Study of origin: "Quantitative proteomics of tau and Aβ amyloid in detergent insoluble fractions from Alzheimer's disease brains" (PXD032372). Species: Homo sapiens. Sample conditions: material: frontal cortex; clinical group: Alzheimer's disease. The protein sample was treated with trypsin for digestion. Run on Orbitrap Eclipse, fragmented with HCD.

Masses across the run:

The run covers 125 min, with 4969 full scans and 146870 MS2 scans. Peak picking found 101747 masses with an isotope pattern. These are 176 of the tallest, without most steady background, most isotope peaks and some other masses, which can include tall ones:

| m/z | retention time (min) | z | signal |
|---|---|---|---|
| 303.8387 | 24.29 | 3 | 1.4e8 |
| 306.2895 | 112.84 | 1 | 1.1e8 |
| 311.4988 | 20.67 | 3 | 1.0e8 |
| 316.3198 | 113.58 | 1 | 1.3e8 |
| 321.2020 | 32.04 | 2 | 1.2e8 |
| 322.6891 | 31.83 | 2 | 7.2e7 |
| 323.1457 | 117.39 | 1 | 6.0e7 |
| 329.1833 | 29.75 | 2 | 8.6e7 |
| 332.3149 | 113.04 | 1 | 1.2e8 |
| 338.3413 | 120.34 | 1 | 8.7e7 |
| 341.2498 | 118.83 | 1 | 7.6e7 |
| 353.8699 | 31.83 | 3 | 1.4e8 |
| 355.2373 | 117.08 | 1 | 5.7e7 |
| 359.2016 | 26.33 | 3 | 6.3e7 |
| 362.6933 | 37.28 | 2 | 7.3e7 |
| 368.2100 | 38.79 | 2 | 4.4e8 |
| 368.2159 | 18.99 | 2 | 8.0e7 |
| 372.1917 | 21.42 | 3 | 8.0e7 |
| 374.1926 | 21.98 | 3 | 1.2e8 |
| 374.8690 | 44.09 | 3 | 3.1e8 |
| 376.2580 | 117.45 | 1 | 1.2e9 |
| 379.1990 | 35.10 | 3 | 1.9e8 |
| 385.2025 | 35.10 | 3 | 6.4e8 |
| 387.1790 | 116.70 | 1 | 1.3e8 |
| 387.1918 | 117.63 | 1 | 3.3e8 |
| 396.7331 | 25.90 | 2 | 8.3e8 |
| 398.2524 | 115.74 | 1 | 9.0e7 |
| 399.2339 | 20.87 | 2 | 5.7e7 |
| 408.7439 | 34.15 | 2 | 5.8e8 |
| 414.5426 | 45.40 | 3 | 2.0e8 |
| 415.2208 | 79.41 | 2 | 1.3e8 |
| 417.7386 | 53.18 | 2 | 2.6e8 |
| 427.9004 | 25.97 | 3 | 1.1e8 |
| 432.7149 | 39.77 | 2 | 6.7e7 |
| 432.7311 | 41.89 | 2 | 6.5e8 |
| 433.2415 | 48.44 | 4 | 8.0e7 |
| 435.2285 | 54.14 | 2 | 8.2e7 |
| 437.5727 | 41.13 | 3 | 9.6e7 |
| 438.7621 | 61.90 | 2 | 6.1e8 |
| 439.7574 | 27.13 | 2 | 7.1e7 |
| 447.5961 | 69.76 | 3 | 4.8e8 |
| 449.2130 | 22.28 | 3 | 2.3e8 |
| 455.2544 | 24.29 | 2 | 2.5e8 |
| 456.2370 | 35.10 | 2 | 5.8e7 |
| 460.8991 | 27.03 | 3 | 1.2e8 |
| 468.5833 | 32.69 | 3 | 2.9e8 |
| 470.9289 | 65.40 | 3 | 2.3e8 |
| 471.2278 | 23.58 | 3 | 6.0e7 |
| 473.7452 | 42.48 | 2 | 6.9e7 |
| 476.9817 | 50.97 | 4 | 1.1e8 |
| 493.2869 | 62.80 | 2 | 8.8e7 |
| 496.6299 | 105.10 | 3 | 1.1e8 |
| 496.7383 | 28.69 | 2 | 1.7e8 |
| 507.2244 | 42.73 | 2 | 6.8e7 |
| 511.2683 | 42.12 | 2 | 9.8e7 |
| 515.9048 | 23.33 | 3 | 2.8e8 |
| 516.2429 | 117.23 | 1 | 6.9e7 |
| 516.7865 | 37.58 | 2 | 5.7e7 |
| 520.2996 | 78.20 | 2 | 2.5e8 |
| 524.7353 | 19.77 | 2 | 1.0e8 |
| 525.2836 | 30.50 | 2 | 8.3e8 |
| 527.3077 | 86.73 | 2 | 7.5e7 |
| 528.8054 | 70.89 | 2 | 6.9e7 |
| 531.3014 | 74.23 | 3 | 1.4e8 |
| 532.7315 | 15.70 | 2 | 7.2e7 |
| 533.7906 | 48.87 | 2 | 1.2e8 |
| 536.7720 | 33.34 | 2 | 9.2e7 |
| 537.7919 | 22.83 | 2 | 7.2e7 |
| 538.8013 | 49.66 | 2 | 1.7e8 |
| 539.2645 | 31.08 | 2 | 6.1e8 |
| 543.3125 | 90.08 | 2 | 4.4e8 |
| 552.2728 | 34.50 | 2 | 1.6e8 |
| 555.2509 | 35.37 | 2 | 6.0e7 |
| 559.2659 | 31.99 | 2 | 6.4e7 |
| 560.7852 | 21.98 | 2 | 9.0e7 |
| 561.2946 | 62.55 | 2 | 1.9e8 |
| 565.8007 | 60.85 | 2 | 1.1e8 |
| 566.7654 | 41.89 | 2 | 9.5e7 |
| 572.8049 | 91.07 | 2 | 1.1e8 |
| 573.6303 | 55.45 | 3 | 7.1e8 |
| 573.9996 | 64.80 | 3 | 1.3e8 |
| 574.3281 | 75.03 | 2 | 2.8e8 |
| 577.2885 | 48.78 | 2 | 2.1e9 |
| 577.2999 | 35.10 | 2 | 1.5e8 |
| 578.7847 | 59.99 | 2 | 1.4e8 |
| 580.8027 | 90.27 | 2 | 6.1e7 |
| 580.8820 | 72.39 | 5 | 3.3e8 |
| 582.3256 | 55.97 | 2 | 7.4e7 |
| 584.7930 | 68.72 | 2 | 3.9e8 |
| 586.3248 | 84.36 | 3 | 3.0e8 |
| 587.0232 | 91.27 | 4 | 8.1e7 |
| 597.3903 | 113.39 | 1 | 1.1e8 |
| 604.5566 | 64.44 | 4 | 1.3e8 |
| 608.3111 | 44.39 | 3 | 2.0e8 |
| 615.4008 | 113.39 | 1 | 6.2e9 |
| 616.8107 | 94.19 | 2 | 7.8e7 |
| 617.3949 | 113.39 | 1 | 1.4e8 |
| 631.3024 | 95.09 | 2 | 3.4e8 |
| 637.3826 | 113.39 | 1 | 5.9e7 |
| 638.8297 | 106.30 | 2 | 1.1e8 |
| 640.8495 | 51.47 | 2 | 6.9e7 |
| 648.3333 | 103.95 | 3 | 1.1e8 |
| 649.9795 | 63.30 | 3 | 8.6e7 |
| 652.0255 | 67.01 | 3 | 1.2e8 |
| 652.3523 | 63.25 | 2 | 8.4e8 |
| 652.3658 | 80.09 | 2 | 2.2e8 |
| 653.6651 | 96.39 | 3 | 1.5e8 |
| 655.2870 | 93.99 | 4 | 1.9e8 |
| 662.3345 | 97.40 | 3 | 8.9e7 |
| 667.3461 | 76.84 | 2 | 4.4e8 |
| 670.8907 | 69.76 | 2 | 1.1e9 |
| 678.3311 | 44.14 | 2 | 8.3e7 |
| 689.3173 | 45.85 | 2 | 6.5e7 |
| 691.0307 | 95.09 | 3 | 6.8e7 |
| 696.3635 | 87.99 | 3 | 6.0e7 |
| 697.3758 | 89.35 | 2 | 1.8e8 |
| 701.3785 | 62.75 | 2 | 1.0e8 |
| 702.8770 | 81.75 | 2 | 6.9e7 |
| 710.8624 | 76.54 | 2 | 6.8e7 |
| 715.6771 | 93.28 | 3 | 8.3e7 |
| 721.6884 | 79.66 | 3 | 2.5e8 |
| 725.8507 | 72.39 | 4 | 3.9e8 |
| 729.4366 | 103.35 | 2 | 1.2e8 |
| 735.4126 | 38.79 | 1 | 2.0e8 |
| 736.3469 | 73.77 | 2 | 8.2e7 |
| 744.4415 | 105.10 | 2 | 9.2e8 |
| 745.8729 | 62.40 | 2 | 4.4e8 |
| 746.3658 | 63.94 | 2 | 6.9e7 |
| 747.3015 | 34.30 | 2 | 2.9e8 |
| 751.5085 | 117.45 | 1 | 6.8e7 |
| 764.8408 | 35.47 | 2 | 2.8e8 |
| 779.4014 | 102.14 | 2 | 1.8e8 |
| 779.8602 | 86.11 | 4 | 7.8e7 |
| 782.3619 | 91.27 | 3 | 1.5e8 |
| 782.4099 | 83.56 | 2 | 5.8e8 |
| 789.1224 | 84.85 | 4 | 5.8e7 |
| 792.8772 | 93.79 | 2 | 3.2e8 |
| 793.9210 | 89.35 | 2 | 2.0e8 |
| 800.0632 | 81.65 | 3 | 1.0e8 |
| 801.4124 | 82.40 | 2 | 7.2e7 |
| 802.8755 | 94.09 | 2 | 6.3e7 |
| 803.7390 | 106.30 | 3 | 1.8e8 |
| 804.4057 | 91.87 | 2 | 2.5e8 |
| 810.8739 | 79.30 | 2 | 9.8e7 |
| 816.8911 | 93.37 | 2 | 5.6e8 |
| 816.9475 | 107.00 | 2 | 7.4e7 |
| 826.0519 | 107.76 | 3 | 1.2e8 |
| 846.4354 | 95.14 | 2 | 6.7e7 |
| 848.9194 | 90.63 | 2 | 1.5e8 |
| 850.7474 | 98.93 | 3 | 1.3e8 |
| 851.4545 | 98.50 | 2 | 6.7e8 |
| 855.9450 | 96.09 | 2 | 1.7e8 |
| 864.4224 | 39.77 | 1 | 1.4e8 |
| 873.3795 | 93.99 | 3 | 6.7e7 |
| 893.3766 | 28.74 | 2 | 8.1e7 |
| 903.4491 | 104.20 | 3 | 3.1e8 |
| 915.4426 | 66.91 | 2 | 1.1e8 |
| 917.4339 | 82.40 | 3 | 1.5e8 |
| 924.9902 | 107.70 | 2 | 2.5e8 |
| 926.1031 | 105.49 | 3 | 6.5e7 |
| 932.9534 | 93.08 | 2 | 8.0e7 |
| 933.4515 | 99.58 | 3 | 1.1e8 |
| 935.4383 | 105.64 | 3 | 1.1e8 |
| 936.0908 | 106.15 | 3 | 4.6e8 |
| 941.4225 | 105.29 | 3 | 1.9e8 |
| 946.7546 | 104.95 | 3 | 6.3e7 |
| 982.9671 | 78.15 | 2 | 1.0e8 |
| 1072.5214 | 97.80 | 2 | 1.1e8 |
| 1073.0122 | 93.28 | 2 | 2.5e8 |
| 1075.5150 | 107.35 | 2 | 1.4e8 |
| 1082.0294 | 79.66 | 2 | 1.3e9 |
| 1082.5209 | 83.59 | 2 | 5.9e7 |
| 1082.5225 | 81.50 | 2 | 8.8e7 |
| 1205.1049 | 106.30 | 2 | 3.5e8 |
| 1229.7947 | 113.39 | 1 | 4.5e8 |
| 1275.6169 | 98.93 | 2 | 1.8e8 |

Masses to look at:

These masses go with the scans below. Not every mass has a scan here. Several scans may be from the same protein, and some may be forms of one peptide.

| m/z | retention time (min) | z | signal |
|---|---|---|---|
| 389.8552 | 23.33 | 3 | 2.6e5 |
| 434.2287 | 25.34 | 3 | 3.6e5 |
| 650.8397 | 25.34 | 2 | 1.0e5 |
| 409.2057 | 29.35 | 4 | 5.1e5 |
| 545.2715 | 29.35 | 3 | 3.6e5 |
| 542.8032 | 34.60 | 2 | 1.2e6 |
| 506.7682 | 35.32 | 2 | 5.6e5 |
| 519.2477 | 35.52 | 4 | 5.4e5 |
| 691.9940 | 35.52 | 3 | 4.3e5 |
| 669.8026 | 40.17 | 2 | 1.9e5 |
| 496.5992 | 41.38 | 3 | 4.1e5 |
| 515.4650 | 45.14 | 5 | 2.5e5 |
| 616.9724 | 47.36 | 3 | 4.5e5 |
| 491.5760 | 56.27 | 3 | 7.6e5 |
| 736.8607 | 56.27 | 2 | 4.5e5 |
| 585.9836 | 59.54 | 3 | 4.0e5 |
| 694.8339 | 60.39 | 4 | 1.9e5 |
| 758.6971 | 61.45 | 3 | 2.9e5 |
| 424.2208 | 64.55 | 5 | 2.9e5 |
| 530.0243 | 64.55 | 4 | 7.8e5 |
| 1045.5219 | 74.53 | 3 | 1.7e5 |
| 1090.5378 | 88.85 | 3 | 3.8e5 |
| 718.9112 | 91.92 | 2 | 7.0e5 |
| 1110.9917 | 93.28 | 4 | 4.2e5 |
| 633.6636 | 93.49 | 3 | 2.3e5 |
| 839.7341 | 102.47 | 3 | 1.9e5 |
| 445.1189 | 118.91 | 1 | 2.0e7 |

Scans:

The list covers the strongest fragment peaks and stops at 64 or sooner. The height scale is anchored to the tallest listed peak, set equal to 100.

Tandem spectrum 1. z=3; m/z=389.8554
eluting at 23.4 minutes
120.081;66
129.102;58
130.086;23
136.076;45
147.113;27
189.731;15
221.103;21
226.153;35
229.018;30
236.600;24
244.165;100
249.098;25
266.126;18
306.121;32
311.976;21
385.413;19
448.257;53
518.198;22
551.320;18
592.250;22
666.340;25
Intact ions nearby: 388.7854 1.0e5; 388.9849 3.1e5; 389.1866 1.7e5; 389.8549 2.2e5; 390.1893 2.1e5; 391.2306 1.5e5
Best match: QHGPDGQGFPK - 99%
Source protein: Ankyrin-3 (ANK3, Q12955)
Identified fragments:
ion	m/z
y1 +K	147.113
y2 +P	244.165
y4 +GF	448.257
b2 +QH	266.126
b6	592.250
y1-H2O	129.102
y1-NH3	130.086
b2-NH3	249.098
b3-NH3	306.121
b5-NH3	518.198
Imm-F	120.081

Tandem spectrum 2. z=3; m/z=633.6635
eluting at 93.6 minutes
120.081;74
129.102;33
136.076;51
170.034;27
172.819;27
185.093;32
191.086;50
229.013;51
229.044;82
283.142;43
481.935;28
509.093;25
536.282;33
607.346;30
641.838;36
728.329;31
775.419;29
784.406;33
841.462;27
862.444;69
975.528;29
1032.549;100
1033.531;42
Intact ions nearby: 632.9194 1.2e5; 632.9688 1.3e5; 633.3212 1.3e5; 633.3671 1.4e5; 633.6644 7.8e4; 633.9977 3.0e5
Best match: M(+15.99)AIVADHLGLSWTELAR - 90%
Source protein: Ankyrin-3 (ANK3, Q12955)
Identified fragments:
ion	m/z
y6	775.419
y7 +S	862.444
y8 +L	975.528
y9 +G	1032.549
y11++ +HL	641.838
y14++ +VAD	784.406
a2	191.086

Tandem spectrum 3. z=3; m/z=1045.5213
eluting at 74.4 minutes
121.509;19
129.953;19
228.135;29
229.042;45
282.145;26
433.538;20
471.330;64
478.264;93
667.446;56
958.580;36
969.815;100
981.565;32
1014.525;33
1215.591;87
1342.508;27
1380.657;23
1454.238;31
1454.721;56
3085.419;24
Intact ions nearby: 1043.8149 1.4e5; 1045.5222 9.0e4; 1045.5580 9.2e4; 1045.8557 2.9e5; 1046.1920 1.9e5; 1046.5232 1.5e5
Best match: VQPPSPVPPGADVSDSSDDESIYQPVPVKK - 60%
Source protein: Ankyrin-3 (ANK3, Q12955), if the peptide is right
Identified fragments:
ion	m/z
y4	471.330
y6 +PV	667.446
y8 +YQ	958.580
y23++	1215.591
y28++	1454.238
y28+++	969.815
b2 +VQ	228.135
internal PPS	282.145
internal PPSPV	478.264

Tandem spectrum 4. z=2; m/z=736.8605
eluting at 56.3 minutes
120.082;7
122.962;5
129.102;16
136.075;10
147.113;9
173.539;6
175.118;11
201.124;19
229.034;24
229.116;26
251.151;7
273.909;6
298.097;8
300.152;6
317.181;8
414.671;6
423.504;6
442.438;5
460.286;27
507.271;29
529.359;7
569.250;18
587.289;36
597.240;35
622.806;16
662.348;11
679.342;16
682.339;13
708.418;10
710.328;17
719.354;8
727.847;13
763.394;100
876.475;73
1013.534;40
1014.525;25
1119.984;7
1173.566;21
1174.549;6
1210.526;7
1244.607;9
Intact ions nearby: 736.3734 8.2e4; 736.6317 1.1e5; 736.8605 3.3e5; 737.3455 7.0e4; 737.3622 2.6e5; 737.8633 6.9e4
Best match: DLAC(+57.02)HITSDLATR - 99%
Source protein: Ankyrin-3 (ANK3, Q12955)
Identified fragments:
ion	m/z
y1 +R	175.118
y4 +LAT	460.286
y6 +SD	662.348
y7 +T	763.394
y8 +I	876.475
y9 +H	1013.534
y9++	507.271
y10 +C(+57.02)	1173.566
y10++	587.289
y11 +A	1244.607
y11++	622.806
y12++ +L	679.342
b2 +DL	229.116
b3 +A	300.152
b5 +C(+57.02)H	597.240
b6 +I	710.328
a2	201.124
a5	569.250
precursor-H2O++	727.847
internal HI	251.151
internal C(+57.02)H	298.097

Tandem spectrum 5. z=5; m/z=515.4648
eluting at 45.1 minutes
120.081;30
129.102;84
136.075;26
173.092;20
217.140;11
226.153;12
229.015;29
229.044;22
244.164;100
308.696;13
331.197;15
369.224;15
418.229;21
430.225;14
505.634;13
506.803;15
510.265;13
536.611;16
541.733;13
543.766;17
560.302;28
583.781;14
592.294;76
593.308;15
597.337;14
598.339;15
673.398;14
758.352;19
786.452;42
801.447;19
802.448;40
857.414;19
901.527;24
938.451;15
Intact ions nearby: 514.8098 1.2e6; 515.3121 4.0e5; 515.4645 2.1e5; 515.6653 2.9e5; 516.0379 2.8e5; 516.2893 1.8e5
Best match: VSKDEHFDKVTVLHYSGNVSSPK - 90%
Source protein: Ankyrin-3 (ANK3, Q12955)
Identified fragments:
ion	m/z
y2 +PK	244.164
y3 +S	331.197
y4 +S	418.229
y9	938.451
b4	430.225
b9++	543.766
b10++ +V	593.308
y1-H2O	129.102
y2-H2O	226.153
Imm-F	120.081
Imm-Y	136.075

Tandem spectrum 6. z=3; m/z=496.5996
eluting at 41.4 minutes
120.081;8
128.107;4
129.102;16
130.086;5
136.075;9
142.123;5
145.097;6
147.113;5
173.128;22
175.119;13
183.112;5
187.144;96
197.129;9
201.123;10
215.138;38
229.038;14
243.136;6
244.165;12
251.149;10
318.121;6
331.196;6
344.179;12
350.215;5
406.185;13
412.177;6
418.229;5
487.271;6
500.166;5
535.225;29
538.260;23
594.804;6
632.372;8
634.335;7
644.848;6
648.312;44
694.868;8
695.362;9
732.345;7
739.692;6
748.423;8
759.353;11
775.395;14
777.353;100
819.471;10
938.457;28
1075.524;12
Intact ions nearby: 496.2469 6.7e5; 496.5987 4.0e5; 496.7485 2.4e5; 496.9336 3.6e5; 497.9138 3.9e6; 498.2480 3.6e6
Relative to scan 5, this peptide measures about 1085.51 Da lighter. Shared peaks include that scan's y2, y3, y4 and y9.
Best match: VTVLHYSGNVSSPK - 99%
Source protein: Ankyrin-3 (ANK3, Q12955)
Identified fragments:
ion	m/z
y1 +K	147.113
y2 +P	244.165
y3 +S	331.196
y4 +S	418.229
y8	775.395
y9 +Y	938.457
y10 +H	1075.524
y10++	538.260
y11++ +L	594.804
y13++ +TV	694.868
b2 +VT	201.123
y1-H2O	129.102
y1-NH3	130.086
b2-H2O	183.112
a2	173.128
Imm-Y	136.075
Likely co-fragmented peptide: TLEIEAC(+57.02)R [z=2] - y1 175.119, b2 215.138, b3 344.179, y3 406.185, y4 535.225, y5 648.312, y6 777.353

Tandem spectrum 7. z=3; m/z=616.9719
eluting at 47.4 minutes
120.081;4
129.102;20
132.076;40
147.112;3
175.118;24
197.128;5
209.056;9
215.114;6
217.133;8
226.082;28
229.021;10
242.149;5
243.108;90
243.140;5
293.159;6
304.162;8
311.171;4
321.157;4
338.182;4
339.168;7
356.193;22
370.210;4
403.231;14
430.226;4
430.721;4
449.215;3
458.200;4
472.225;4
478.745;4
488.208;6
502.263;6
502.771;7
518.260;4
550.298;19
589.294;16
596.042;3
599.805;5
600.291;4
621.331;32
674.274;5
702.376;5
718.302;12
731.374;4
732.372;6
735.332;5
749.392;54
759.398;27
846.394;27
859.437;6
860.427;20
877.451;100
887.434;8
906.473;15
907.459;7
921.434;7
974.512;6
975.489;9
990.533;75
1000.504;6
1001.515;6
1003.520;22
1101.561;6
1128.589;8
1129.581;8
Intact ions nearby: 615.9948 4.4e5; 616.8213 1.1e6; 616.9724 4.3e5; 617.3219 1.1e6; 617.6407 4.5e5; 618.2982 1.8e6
Best match: SREDETKPFGLAVEDR - 99%
Source protein: Ankyrin-3 (ANK3, Q12955)
Identified fragments:
ion	m/z
y1 +R	175.118
y4 +VED	518.260
y5 +A	589.294
y6 +L	702.376
y7 +G	759.398
y8 +F	906.473
y9 +P	1003.520
y9++	502.263
b4	488.208
b6 +ET	718.302
b7 +K	846.394
b8++ +P	472.225
Imm-F	120.081
Likely co-fragmented peptide: NQIQQAFVER [z=2] - b2 243.108, y2 304.162, b3 356.193, y3 403.231, y4 550.298, y5 621.331, y6 749.392, y7 877.451, y8 990.533

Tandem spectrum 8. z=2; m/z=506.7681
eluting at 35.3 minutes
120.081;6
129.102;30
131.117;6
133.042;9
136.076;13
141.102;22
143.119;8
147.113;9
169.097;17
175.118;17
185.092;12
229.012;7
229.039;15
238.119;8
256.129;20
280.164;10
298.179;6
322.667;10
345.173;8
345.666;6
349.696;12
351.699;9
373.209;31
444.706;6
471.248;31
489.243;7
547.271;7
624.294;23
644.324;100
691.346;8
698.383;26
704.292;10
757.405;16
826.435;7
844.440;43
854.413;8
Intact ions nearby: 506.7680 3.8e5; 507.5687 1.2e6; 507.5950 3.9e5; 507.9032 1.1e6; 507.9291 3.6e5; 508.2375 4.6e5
Best match: APSLPSSPEK - 99%
Source protein: Ankyrin-3 (ANK3, Q12955)
Identified fragments:
ion	m/z
y1 +K	147.113
y3 +PE	373.209
y5 +SS	547.271
y6 +P	644.324
y6++	322.667
y7 +L	757.405
y8 +S	844.440
y9++ +P	471.248
b2 +AP	169.097
b3 +S	256.129
y1-H2O	129.102
y8-H2O	826.435
b3-H2O	238.119
a2	141.102
internal PS	185.092

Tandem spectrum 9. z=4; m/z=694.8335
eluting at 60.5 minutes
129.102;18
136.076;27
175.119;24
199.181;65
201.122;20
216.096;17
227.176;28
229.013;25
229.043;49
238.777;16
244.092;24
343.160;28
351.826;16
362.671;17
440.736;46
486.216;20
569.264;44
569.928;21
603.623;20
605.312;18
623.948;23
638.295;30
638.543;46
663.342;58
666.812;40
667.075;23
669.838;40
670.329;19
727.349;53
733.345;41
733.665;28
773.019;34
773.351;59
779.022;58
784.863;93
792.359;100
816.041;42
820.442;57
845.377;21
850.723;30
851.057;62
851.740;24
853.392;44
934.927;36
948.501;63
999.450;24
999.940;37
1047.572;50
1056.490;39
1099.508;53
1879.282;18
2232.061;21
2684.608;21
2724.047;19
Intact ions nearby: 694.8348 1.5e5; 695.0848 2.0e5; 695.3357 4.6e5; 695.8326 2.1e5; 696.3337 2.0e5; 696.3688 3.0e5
Best match: LLSQHSIEYHDDELSELRGESYR - 99%
Source protein: Ankyrin-3 (ANK3, Q12955)
Identified fragments:
ion	m/z
y1 +R	175.119
y7++	440.736
y10++ +LSE	605.312
y11++ +E	669.838
y12++ +D	727.349
y13++ +D	784.863
y14++ +H	853.392
y14+++	569.264
y15++ +Y	934.927
y16++ +E	999.450
y18++ +SI	1099.508
y18+++	733.345
y19+++ +H	779.022
y21+++ +SQ	850.723
y21++++	638.295
b2 +LL	227.176
a2	199.181
Imm-Y	136.076
y21++++ iso1	638.543
y21+++ iso1	851.057

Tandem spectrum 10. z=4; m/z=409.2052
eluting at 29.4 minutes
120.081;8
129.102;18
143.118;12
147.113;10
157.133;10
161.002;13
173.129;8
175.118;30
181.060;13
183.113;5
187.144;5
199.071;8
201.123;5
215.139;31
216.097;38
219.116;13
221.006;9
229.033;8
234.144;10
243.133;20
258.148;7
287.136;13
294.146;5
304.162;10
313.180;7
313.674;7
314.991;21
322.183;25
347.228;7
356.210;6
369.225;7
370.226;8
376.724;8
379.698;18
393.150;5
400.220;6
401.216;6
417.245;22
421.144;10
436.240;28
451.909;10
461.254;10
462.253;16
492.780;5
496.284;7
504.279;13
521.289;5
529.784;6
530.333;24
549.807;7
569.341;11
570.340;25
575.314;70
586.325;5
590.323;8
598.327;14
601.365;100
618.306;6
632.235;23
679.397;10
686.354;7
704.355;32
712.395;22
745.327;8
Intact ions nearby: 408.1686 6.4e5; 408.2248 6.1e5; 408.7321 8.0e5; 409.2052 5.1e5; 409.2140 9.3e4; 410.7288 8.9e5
Best match: EGDHPGGLLDQPSRR - 99%
Source protein: Ankyrin-3 (ANK3, Q12955)
Identified fragments:
ion	m/z
y1 +R	175.118
y5++	322.183
y6++ +D	379.698
y7++ +L	436.240
y8++ +L	492.780
y9++ +G	521.289
y10++ +G	549.807
y11++ +P	598.327
y5-H2O++	313.180
y5-NH3++	313.674
b4-H2O	421.144
b7-H2O	632.235
b8-H2O	745.327

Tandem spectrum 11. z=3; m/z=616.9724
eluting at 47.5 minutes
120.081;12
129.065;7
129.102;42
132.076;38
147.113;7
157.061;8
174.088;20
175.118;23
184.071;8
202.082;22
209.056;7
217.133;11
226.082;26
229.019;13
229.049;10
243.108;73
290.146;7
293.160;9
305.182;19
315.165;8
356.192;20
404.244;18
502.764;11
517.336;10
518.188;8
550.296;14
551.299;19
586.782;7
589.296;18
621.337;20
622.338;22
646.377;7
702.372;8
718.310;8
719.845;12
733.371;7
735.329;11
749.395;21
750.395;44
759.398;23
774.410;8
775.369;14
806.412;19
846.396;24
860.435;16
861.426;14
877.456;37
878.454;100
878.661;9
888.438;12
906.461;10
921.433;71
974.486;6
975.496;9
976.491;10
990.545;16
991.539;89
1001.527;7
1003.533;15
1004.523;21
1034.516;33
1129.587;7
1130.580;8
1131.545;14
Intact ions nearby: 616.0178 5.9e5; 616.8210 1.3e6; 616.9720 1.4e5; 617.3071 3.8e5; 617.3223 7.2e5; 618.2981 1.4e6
Same precursor as scan 7 and at about the same time. Shared peaks include that scan's b6, b7, y1, y5, y6, y7, y8 and y9.
Best match: SREDETKPFGLAVEDR - 90%
Source protein: Ankyrin-3 (ANK3, Q12955)
Identified fragments:
ion	m/z
y1 +R	175.118
y2 +D	290.146
y5 +AVE	589.296
y6 +L	702.372
y7 +G	759.398
y8 +F	906.461
y9 +P	1003.533
b6	718.310
b7 +K	846.396
Imm-F	120.081
Likely co-fragmented peptide: NQIQQAFVER [z=2] - b2 243.108, b3 356.192, y4 550.296, y5 621.337, y6 749.395, y7 877.456

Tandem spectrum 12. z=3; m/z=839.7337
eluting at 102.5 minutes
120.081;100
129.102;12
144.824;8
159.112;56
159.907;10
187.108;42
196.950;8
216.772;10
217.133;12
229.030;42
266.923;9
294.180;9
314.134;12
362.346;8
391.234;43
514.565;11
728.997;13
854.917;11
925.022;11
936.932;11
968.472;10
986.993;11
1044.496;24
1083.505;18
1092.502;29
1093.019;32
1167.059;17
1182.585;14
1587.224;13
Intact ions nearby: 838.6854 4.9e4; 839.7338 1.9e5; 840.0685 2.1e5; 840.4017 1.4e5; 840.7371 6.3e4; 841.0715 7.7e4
Best match: SVFPDTYFSYKVDEEFATPFK - 90%
Source protein: Ankyrin-3 (ANK3, Q12955)
Identified fragments:
ion	m/z
y2 +FK	294.180
y3 +P	391.234
y8	968.472
y9 +D	1083.505
y10 +V	1182.585
y18++	1092.502
b2 +SV	187.108
y1-H2O	129.102
a2	159.112
internal PDT	314.134
Imm-F	120.081

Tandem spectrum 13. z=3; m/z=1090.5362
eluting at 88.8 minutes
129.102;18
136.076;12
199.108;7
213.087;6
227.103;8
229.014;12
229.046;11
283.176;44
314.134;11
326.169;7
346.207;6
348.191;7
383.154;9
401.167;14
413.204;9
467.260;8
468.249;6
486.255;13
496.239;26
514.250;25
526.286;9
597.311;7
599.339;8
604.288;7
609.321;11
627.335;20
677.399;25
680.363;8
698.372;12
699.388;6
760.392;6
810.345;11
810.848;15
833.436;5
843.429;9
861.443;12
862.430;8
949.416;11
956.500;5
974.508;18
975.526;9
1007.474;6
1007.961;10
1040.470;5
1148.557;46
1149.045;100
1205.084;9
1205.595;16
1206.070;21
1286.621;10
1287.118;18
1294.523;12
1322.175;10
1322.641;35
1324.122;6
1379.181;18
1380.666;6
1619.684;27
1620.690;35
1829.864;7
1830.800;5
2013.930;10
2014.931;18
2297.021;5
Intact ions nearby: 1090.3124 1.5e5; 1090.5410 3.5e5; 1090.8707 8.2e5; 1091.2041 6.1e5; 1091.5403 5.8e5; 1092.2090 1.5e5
Best match: TPDSLIAYIPGKPSPIPEVSEESEEEEQAK - 99%
Source protein: Ankyrin-3 (ANK3, Q12955)
Identified fragments:
ion	m/z
y3 +QAK	346.207
y5 +EE	604.288
y8 +SEE	949.416
y11 +SEE	1294.523
y14 +PEV	1619.684
y14++	810.345
y16 +PI	1829.864
y18 +PS	2013.930
y18++	1007.474
y21++ +PGK	1148.557
y22++ +I	1205.084
y23++ +Y	1286.621
b2 +TP	199.108
b3 +D	314.134
b4 +S	401.167
b5 +L	514.250
b6 +I	627.335
b7 +A	698.372
b8 +Y	861.443
b9 +I	974.508
y1-H2O	129.102
b4-H2O	383.154
b5-H2O	496.239
b6-H2O	609.321
b7-H2O	680.363
b8-H2O	843.429
b9-H2O	956.500
a5	486.255
a6	599.339
a8	833.436
internal PGK	283.176
internal PEV	326.169
internal IAY	348.191
internal PDSL	413.204
internal PGKPS	467.260
internal PDSLI	526.286
Imm-Y	136.076
y14++ iso1	810.848
y22++ iso1	1205.595
y23++ iso1	1287.118
y14 iso1	1620.690
y18 iso1	2014.931

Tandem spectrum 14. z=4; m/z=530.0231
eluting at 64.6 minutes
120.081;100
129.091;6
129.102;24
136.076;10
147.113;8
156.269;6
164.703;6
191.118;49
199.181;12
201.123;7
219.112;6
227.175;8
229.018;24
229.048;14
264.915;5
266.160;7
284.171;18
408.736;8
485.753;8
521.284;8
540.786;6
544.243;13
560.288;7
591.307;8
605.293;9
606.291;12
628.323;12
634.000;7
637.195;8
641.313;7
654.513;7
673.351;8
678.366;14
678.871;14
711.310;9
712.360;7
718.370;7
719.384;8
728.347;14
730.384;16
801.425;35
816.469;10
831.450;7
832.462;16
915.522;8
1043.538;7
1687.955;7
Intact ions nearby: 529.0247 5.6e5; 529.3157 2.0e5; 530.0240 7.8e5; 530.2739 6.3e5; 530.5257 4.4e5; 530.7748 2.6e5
Best match: AFQSGRDPSKELAGLFEHK - 90%
Source protein: Ankyrin-3 (ANK3, Q12955)
Identified fragments:
ion	m/z
y1 +K	147.113
y2 +H	284.171
y4 +FE	560.288
y6 +GL	730.384
y7 +A	801.425
y9 +EL	1043.538
y12++ +PSK	678.366
b2 +AF	219.112
y1-H2O	129.102
y2-H2O	266.160
a2	191.118
Imm-F	120.081
y12++ iso1	678.871

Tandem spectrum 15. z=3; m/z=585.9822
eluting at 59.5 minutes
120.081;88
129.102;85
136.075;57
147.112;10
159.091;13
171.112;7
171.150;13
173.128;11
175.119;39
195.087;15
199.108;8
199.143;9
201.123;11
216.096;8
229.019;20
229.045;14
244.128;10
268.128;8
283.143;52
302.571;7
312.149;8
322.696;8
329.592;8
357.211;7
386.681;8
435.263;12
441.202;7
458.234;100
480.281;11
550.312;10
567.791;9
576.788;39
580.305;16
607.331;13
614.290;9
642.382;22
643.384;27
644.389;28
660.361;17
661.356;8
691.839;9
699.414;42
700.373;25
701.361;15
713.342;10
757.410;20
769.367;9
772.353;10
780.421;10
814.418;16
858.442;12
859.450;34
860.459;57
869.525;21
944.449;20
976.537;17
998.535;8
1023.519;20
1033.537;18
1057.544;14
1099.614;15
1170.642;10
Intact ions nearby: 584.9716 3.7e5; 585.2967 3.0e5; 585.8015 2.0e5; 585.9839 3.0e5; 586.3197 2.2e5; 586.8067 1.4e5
Best match: KDIWNTEGILKPADR - 99%
Source protein: Ankyrin-3 (ANK3, Q12955)
Identified fragments:
ion	m/z
y1 +R	175.119
y4 +PAD	458.234
y6 +LK	699.414
y8 +GI	869.525
y8++	435.263
y10 +TE	1099.614
y10++	550.312
y11++ +N	607.331
y12++ +W	700.373
y14++ +DI	814.418
b2 +KD	244.128
b3 +I	357.211
b8	944.449
b9 +I	1057.544
y4-NH3	441.202
precursor-NH3+++	580.305
Imm-W	159.091

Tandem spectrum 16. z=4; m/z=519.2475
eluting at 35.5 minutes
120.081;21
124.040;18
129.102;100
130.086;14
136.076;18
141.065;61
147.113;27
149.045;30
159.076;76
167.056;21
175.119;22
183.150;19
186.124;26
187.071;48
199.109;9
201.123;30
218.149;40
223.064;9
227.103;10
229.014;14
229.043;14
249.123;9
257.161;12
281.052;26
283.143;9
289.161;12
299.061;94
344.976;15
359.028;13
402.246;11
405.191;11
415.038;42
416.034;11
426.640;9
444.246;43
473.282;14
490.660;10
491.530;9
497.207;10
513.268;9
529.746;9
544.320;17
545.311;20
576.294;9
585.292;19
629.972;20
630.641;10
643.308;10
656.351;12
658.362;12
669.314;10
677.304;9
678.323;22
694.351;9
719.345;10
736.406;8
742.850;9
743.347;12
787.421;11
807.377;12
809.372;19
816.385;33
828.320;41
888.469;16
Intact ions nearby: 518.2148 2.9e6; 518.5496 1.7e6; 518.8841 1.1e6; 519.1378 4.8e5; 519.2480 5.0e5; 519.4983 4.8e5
Best match: GEAGKFEAN(+0.98)GSHTEITPEAK - 98%
Source protein: Ankyrin-3 (ANK3, Q12955)
Identified fragments:
ion	m/z
y1 +K	147.113
y2 +A	218.149
y4 +PE	444.246
y7 +EIT	787.421
y8 +T	888.469
y9++ +H	513.268
y11++ +GS	585.292
y13++ +AN(+0.98)	678.323
y14++ +E	742.850
y15++ +F	816.385
y18+++ +AGK	629.972
b2 +GE	187.071
b7	719.345
y1-H2O	129.102
y1-NH3	130.086
y2-NH3	201.123
y11-H2O++	576.294
y13-H2O++	669.314
y15-H2O++	807.377
a2	159.076
internal AGK	257.161
Imm-F	120.081
y14++ iso1	743.347

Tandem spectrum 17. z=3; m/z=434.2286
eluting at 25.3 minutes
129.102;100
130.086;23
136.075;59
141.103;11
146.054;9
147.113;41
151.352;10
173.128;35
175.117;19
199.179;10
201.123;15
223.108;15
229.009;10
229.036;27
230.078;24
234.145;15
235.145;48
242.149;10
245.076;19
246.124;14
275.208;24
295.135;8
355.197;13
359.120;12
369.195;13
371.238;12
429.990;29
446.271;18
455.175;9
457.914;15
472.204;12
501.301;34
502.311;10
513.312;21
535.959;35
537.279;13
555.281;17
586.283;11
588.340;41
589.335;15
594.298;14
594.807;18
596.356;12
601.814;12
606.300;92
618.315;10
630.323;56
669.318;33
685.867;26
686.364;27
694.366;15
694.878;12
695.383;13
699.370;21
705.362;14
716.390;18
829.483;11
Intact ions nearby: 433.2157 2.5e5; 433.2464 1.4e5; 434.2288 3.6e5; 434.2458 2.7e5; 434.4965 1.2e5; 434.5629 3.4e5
Best match: LNDELQSPEKK - 99%
Source protein: Ankyrin-3 (ANK3, Q12955)
Identified fragments:
ion	m/z
y1 +K	147.113
y2 +K	275.208
y4 +PE	501.301
y5 +S	588.340
y6 +Q	716.390
y7 +L	829.483
y9++ +DE	537.279
y10++ +N	594.298
b4	472.204
y1-H2O	129.102
y1-NH3	130.086
y4-H2O++	242.149
y6-NH3	699.370
b4-NH3	455.175
internal PEK	355.197
internal NDE	359.120

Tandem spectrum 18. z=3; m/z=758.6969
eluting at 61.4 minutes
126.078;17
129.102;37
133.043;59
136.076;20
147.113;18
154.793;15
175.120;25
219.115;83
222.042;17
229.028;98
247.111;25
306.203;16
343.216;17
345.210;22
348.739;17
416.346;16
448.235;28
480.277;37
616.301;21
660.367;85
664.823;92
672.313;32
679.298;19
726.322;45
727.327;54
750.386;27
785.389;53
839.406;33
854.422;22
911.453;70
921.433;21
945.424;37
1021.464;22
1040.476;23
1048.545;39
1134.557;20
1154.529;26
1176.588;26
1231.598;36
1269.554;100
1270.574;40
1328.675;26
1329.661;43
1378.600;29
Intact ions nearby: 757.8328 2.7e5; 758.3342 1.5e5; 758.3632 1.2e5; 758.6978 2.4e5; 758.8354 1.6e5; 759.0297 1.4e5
Best match: HQSYVGLC(+57.02)PPLEETETSPTK selected as M+1 - 90%
Source protein: Ankyrin-3 (ANK3, Q12955)
Identified fragments:
ion	m/z
y1 +K	147.113
y3 +PT	345.210
y9	1021.464
y10 +L	1134.557
y11 +P	1231.598
y11++	616.301
y12 +P	1328.675
y12++	664.823
b6	672.313
b7 +L	785.389
b8 +C(+57.02)	945.424
b16++	921.433
y1-H2O	129.102
Imm-C(cam)	133.043
Imm-Y	136.076

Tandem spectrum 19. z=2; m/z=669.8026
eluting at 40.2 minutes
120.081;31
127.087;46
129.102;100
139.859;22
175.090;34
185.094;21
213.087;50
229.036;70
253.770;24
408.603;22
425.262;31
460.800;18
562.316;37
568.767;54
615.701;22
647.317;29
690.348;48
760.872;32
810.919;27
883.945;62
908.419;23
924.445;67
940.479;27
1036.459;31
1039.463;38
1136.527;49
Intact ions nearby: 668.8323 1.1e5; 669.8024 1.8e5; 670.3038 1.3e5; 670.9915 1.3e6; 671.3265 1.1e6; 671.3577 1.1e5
Best match: AMPDSFSEQQAK - 90%
Source protein: Ankyrin-3 (ANK3, Q12955)
Identified fragments:
ion	m/z
y6	690.348
y8 +SF	924.445
y9 +D	1039.463
y10 +P	1136.527
y10++	568.767
y1-H2O	129.102
a2	175.090
Imm-F	120.081

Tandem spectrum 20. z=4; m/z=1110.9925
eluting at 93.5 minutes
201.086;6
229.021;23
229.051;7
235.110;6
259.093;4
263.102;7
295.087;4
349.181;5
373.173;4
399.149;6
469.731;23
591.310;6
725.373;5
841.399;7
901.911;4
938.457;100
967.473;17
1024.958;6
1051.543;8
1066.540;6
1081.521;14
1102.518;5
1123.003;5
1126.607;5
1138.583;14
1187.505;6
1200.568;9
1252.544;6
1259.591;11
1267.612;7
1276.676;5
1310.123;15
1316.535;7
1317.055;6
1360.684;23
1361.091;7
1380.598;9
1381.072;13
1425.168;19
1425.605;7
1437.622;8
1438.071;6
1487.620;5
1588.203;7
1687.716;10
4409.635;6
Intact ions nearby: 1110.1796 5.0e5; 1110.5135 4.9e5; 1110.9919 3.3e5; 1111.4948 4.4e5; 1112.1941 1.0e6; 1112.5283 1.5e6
Best match: DFLPEKHDAFPC(+57.02)SEEQGQQEEEELTAEESLPSYLESSR - 90%
Source protein: Ankyrin-3 (ANK3, Q12955)
Identified fragments:
ion	m/z
y3 +SSR	349.181
y5 +LE	591.310
y7 +SY	841.399
y8 +P	938.457
y8++	469.731
y9 +L	1051.543
y10 +S	1138.583
y11 +E	1267.612
b2 +DF	263.102
b10	1200.568
b25++	1487.620
a2	235.110
internal AE	201.086
internal EE	259.093

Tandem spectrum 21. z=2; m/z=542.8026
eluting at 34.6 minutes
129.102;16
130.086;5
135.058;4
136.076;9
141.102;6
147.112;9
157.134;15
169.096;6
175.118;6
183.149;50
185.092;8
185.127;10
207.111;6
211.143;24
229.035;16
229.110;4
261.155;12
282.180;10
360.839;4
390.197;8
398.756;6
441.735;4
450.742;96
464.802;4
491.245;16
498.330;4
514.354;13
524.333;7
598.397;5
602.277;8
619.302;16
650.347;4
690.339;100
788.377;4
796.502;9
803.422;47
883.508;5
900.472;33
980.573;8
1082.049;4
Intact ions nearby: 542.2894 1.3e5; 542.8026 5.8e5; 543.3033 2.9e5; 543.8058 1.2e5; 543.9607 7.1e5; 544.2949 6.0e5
Best match: LAPLAQTEGGK - 99%
Source protein: Ankyrin-3 (ANK3, Q12955)
Identified fragments:
ion	m/z
y1 +K	147.112
y3 +GG	261.155
y4 +E	390.197
y5 +T	491.245
y6 +Q	619.302
y7 +A	690.339
y8 +L	803.422
y9 +P	900.472
y9++	450.742
b2 +LA	185.127
b3 +P	282.180
y1-H2O	129.102
y1-NH3	130.086
y6-NH3	602.277
y9-H2O++	441.735
a2	157.134
internal AP-CO	141.102
internal AP	169.096
internal PL-CO	183.149
internal PL	211.143

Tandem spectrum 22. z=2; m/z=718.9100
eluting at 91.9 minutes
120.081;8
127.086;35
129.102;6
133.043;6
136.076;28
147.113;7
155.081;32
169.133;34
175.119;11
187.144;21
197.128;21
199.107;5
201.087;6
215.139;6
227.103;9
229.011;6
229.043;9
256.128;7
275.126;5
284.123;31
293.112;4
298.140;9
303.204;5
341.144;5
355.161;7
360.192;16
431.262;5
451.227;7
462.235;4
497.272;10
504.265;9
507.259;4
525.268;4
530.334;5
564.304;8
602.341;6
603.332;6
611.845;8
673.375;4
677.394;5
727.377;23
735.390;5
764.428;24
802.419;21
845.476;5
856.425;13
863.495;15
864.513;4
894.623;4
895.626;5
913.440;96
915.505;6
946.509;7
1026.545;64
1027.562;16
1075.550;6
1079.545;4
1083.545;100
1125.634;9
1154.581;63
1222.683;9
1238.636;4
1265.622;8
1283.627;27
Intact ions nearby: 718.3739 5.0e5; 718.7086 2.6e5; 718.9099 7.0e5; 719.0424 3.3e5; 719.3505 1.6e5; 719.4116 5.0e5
Best match: TLPVYVSFVQVGK - 99%
Source protein: Ankyrin-3 (ANK3, Q12955)
Identified fragments:
ion	m/z
y1 +K	147.113
y3 +VG	303.204
y4 +Q	431.262
y5 +V	530.334
y6 +F	677.394
y7 +S	764.428
y8 +V	863.495
y9 +Y	1026.545
y10 +V	1125.634
y11 +P	1222.683
y11++	611.845
b2 +TL	215.139
y1-H2O	129.102
y8-H2O	845.476
y11-NH3++	603.332
b2-H2O	197.128
a2	187.144
internal PVY	360.192
internal SFVQ	462.235
Imm-F	120.081
Imm-Y	136.076
Likely co-fragmented peptide: HHITIAEIYETELVDIEK [z=3] - b2 275.126, y4 504.265, b5 602.341, b6 673.375, b7 802.419, b8 915.505, y8 946.509, y9 1075.550

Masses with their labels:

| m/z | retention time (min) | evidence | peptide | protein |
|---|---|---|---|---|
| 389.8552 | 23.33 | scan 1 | QHGPDGQGFPK | ANK3 |
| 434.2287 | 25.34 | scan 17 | LNDELQSPEKK | ANK3 |
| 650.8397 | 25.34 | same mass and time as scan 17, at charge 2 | LNDELQSPEKK | ANK3 |
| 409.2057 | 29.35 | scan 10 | EGDHPGGLLDQPSRR | ANK3 |
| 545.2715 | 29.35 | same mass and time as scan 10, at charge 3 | EGDHPGGLLDQPSRR | ANK3 |
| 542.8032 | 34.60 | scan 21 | LAPLAQTEGGK | ANK3 |
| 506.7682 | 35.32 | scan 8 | APSLPSSPEK | ANK3 |
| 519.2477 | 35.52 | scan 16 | GEAGKFEAN(+0.98)GSHTEITPEAK | ANK3 |
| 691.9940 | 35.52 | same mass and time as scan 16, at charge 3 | GEAGKFEAN(+0.98)GSHTEITPEAK | ANK3 |
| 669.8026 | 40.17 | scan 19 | AMPDSFSEQQAK | ANK3 |
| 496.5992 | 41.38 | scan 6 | VTVLHYSGNVSSPK | ANK3 |
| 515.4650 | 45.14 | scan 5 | VSKDEHFDKVTVLHYSGNVSSPK | ANK3 |
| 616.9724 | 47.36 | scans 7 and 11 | SREDETKPFGLAVEDR | ANK3 |
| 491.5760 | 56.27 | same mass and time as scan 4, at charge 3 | DLAC(+57.02)HITSDLATR | ANK3 |
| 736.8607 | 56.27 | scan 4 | DLAC(+57.02)HITSDLATR | ANK3 |
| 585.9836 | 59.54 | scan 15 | KDIWNTEGILKPADR | ANK3 |
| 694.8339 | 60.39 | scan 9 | LLSQHSIEYHDDELSELRGESYR | ANK3 |
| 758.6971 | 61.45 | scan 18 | HQSYVGLC(+57.02)PPLEETETSPTK selected as M+1 | ANK3 |
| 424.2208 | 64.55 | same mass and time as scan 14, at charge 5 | AFQSGRDPSKELAGLFEHK | ANK3 |
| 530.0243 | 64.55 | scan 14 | AFQSGRDPSKELAGLFEHK | ANK3 |
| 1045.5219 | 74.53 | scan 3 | VQPPSPVPPGADVSDSSDDESIYQPVPVKK (uncertain) | ANK3, if the peptide is right |
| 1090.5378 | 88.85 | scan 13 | TPDSLIAYIPGKPSPIPEVSEESEEEEQAK | ANK3 |
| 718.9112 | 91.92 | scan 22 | TLPVYVSFVQVGK | ANK3 |
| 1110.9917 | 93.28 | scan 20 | DFLPEKHDAFPC(+57.02)SEEQGQQEEEELTAEESLPSYLESSR | ANK3 |
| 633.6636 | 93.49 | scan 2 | M(+15.99)AIVADHLGLSWTELAR | ANK3 |
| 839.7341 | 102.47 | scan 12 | SVFPDTYFSYKVDEEFATPFK | ANK3 |
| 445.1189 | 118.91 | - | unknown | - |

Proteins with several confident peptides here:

- Scans 1, 2, 4, 5, 6, 7, 8, 9, 10, 11, 12, 13, 14, 15, 16, 17, 18, 19, 20, 21 and 22: 20 peptides of Ankyrin-3 (ANK3, Q12955). These scans cover residues 2279-2297, 2374-2411, 2440-2462, 2530-2552, 2602-2612, 2651-2661, 2666-2675, 2820-2844, 2937-2951, 3028-3047, 3077-3087, 3091-3103, 3185-3214, 3443-3457, 3513-3533, 3559-3574, 4094-4110 and 4243-4262 of its 4377 residues. Scan 3 may belong here too.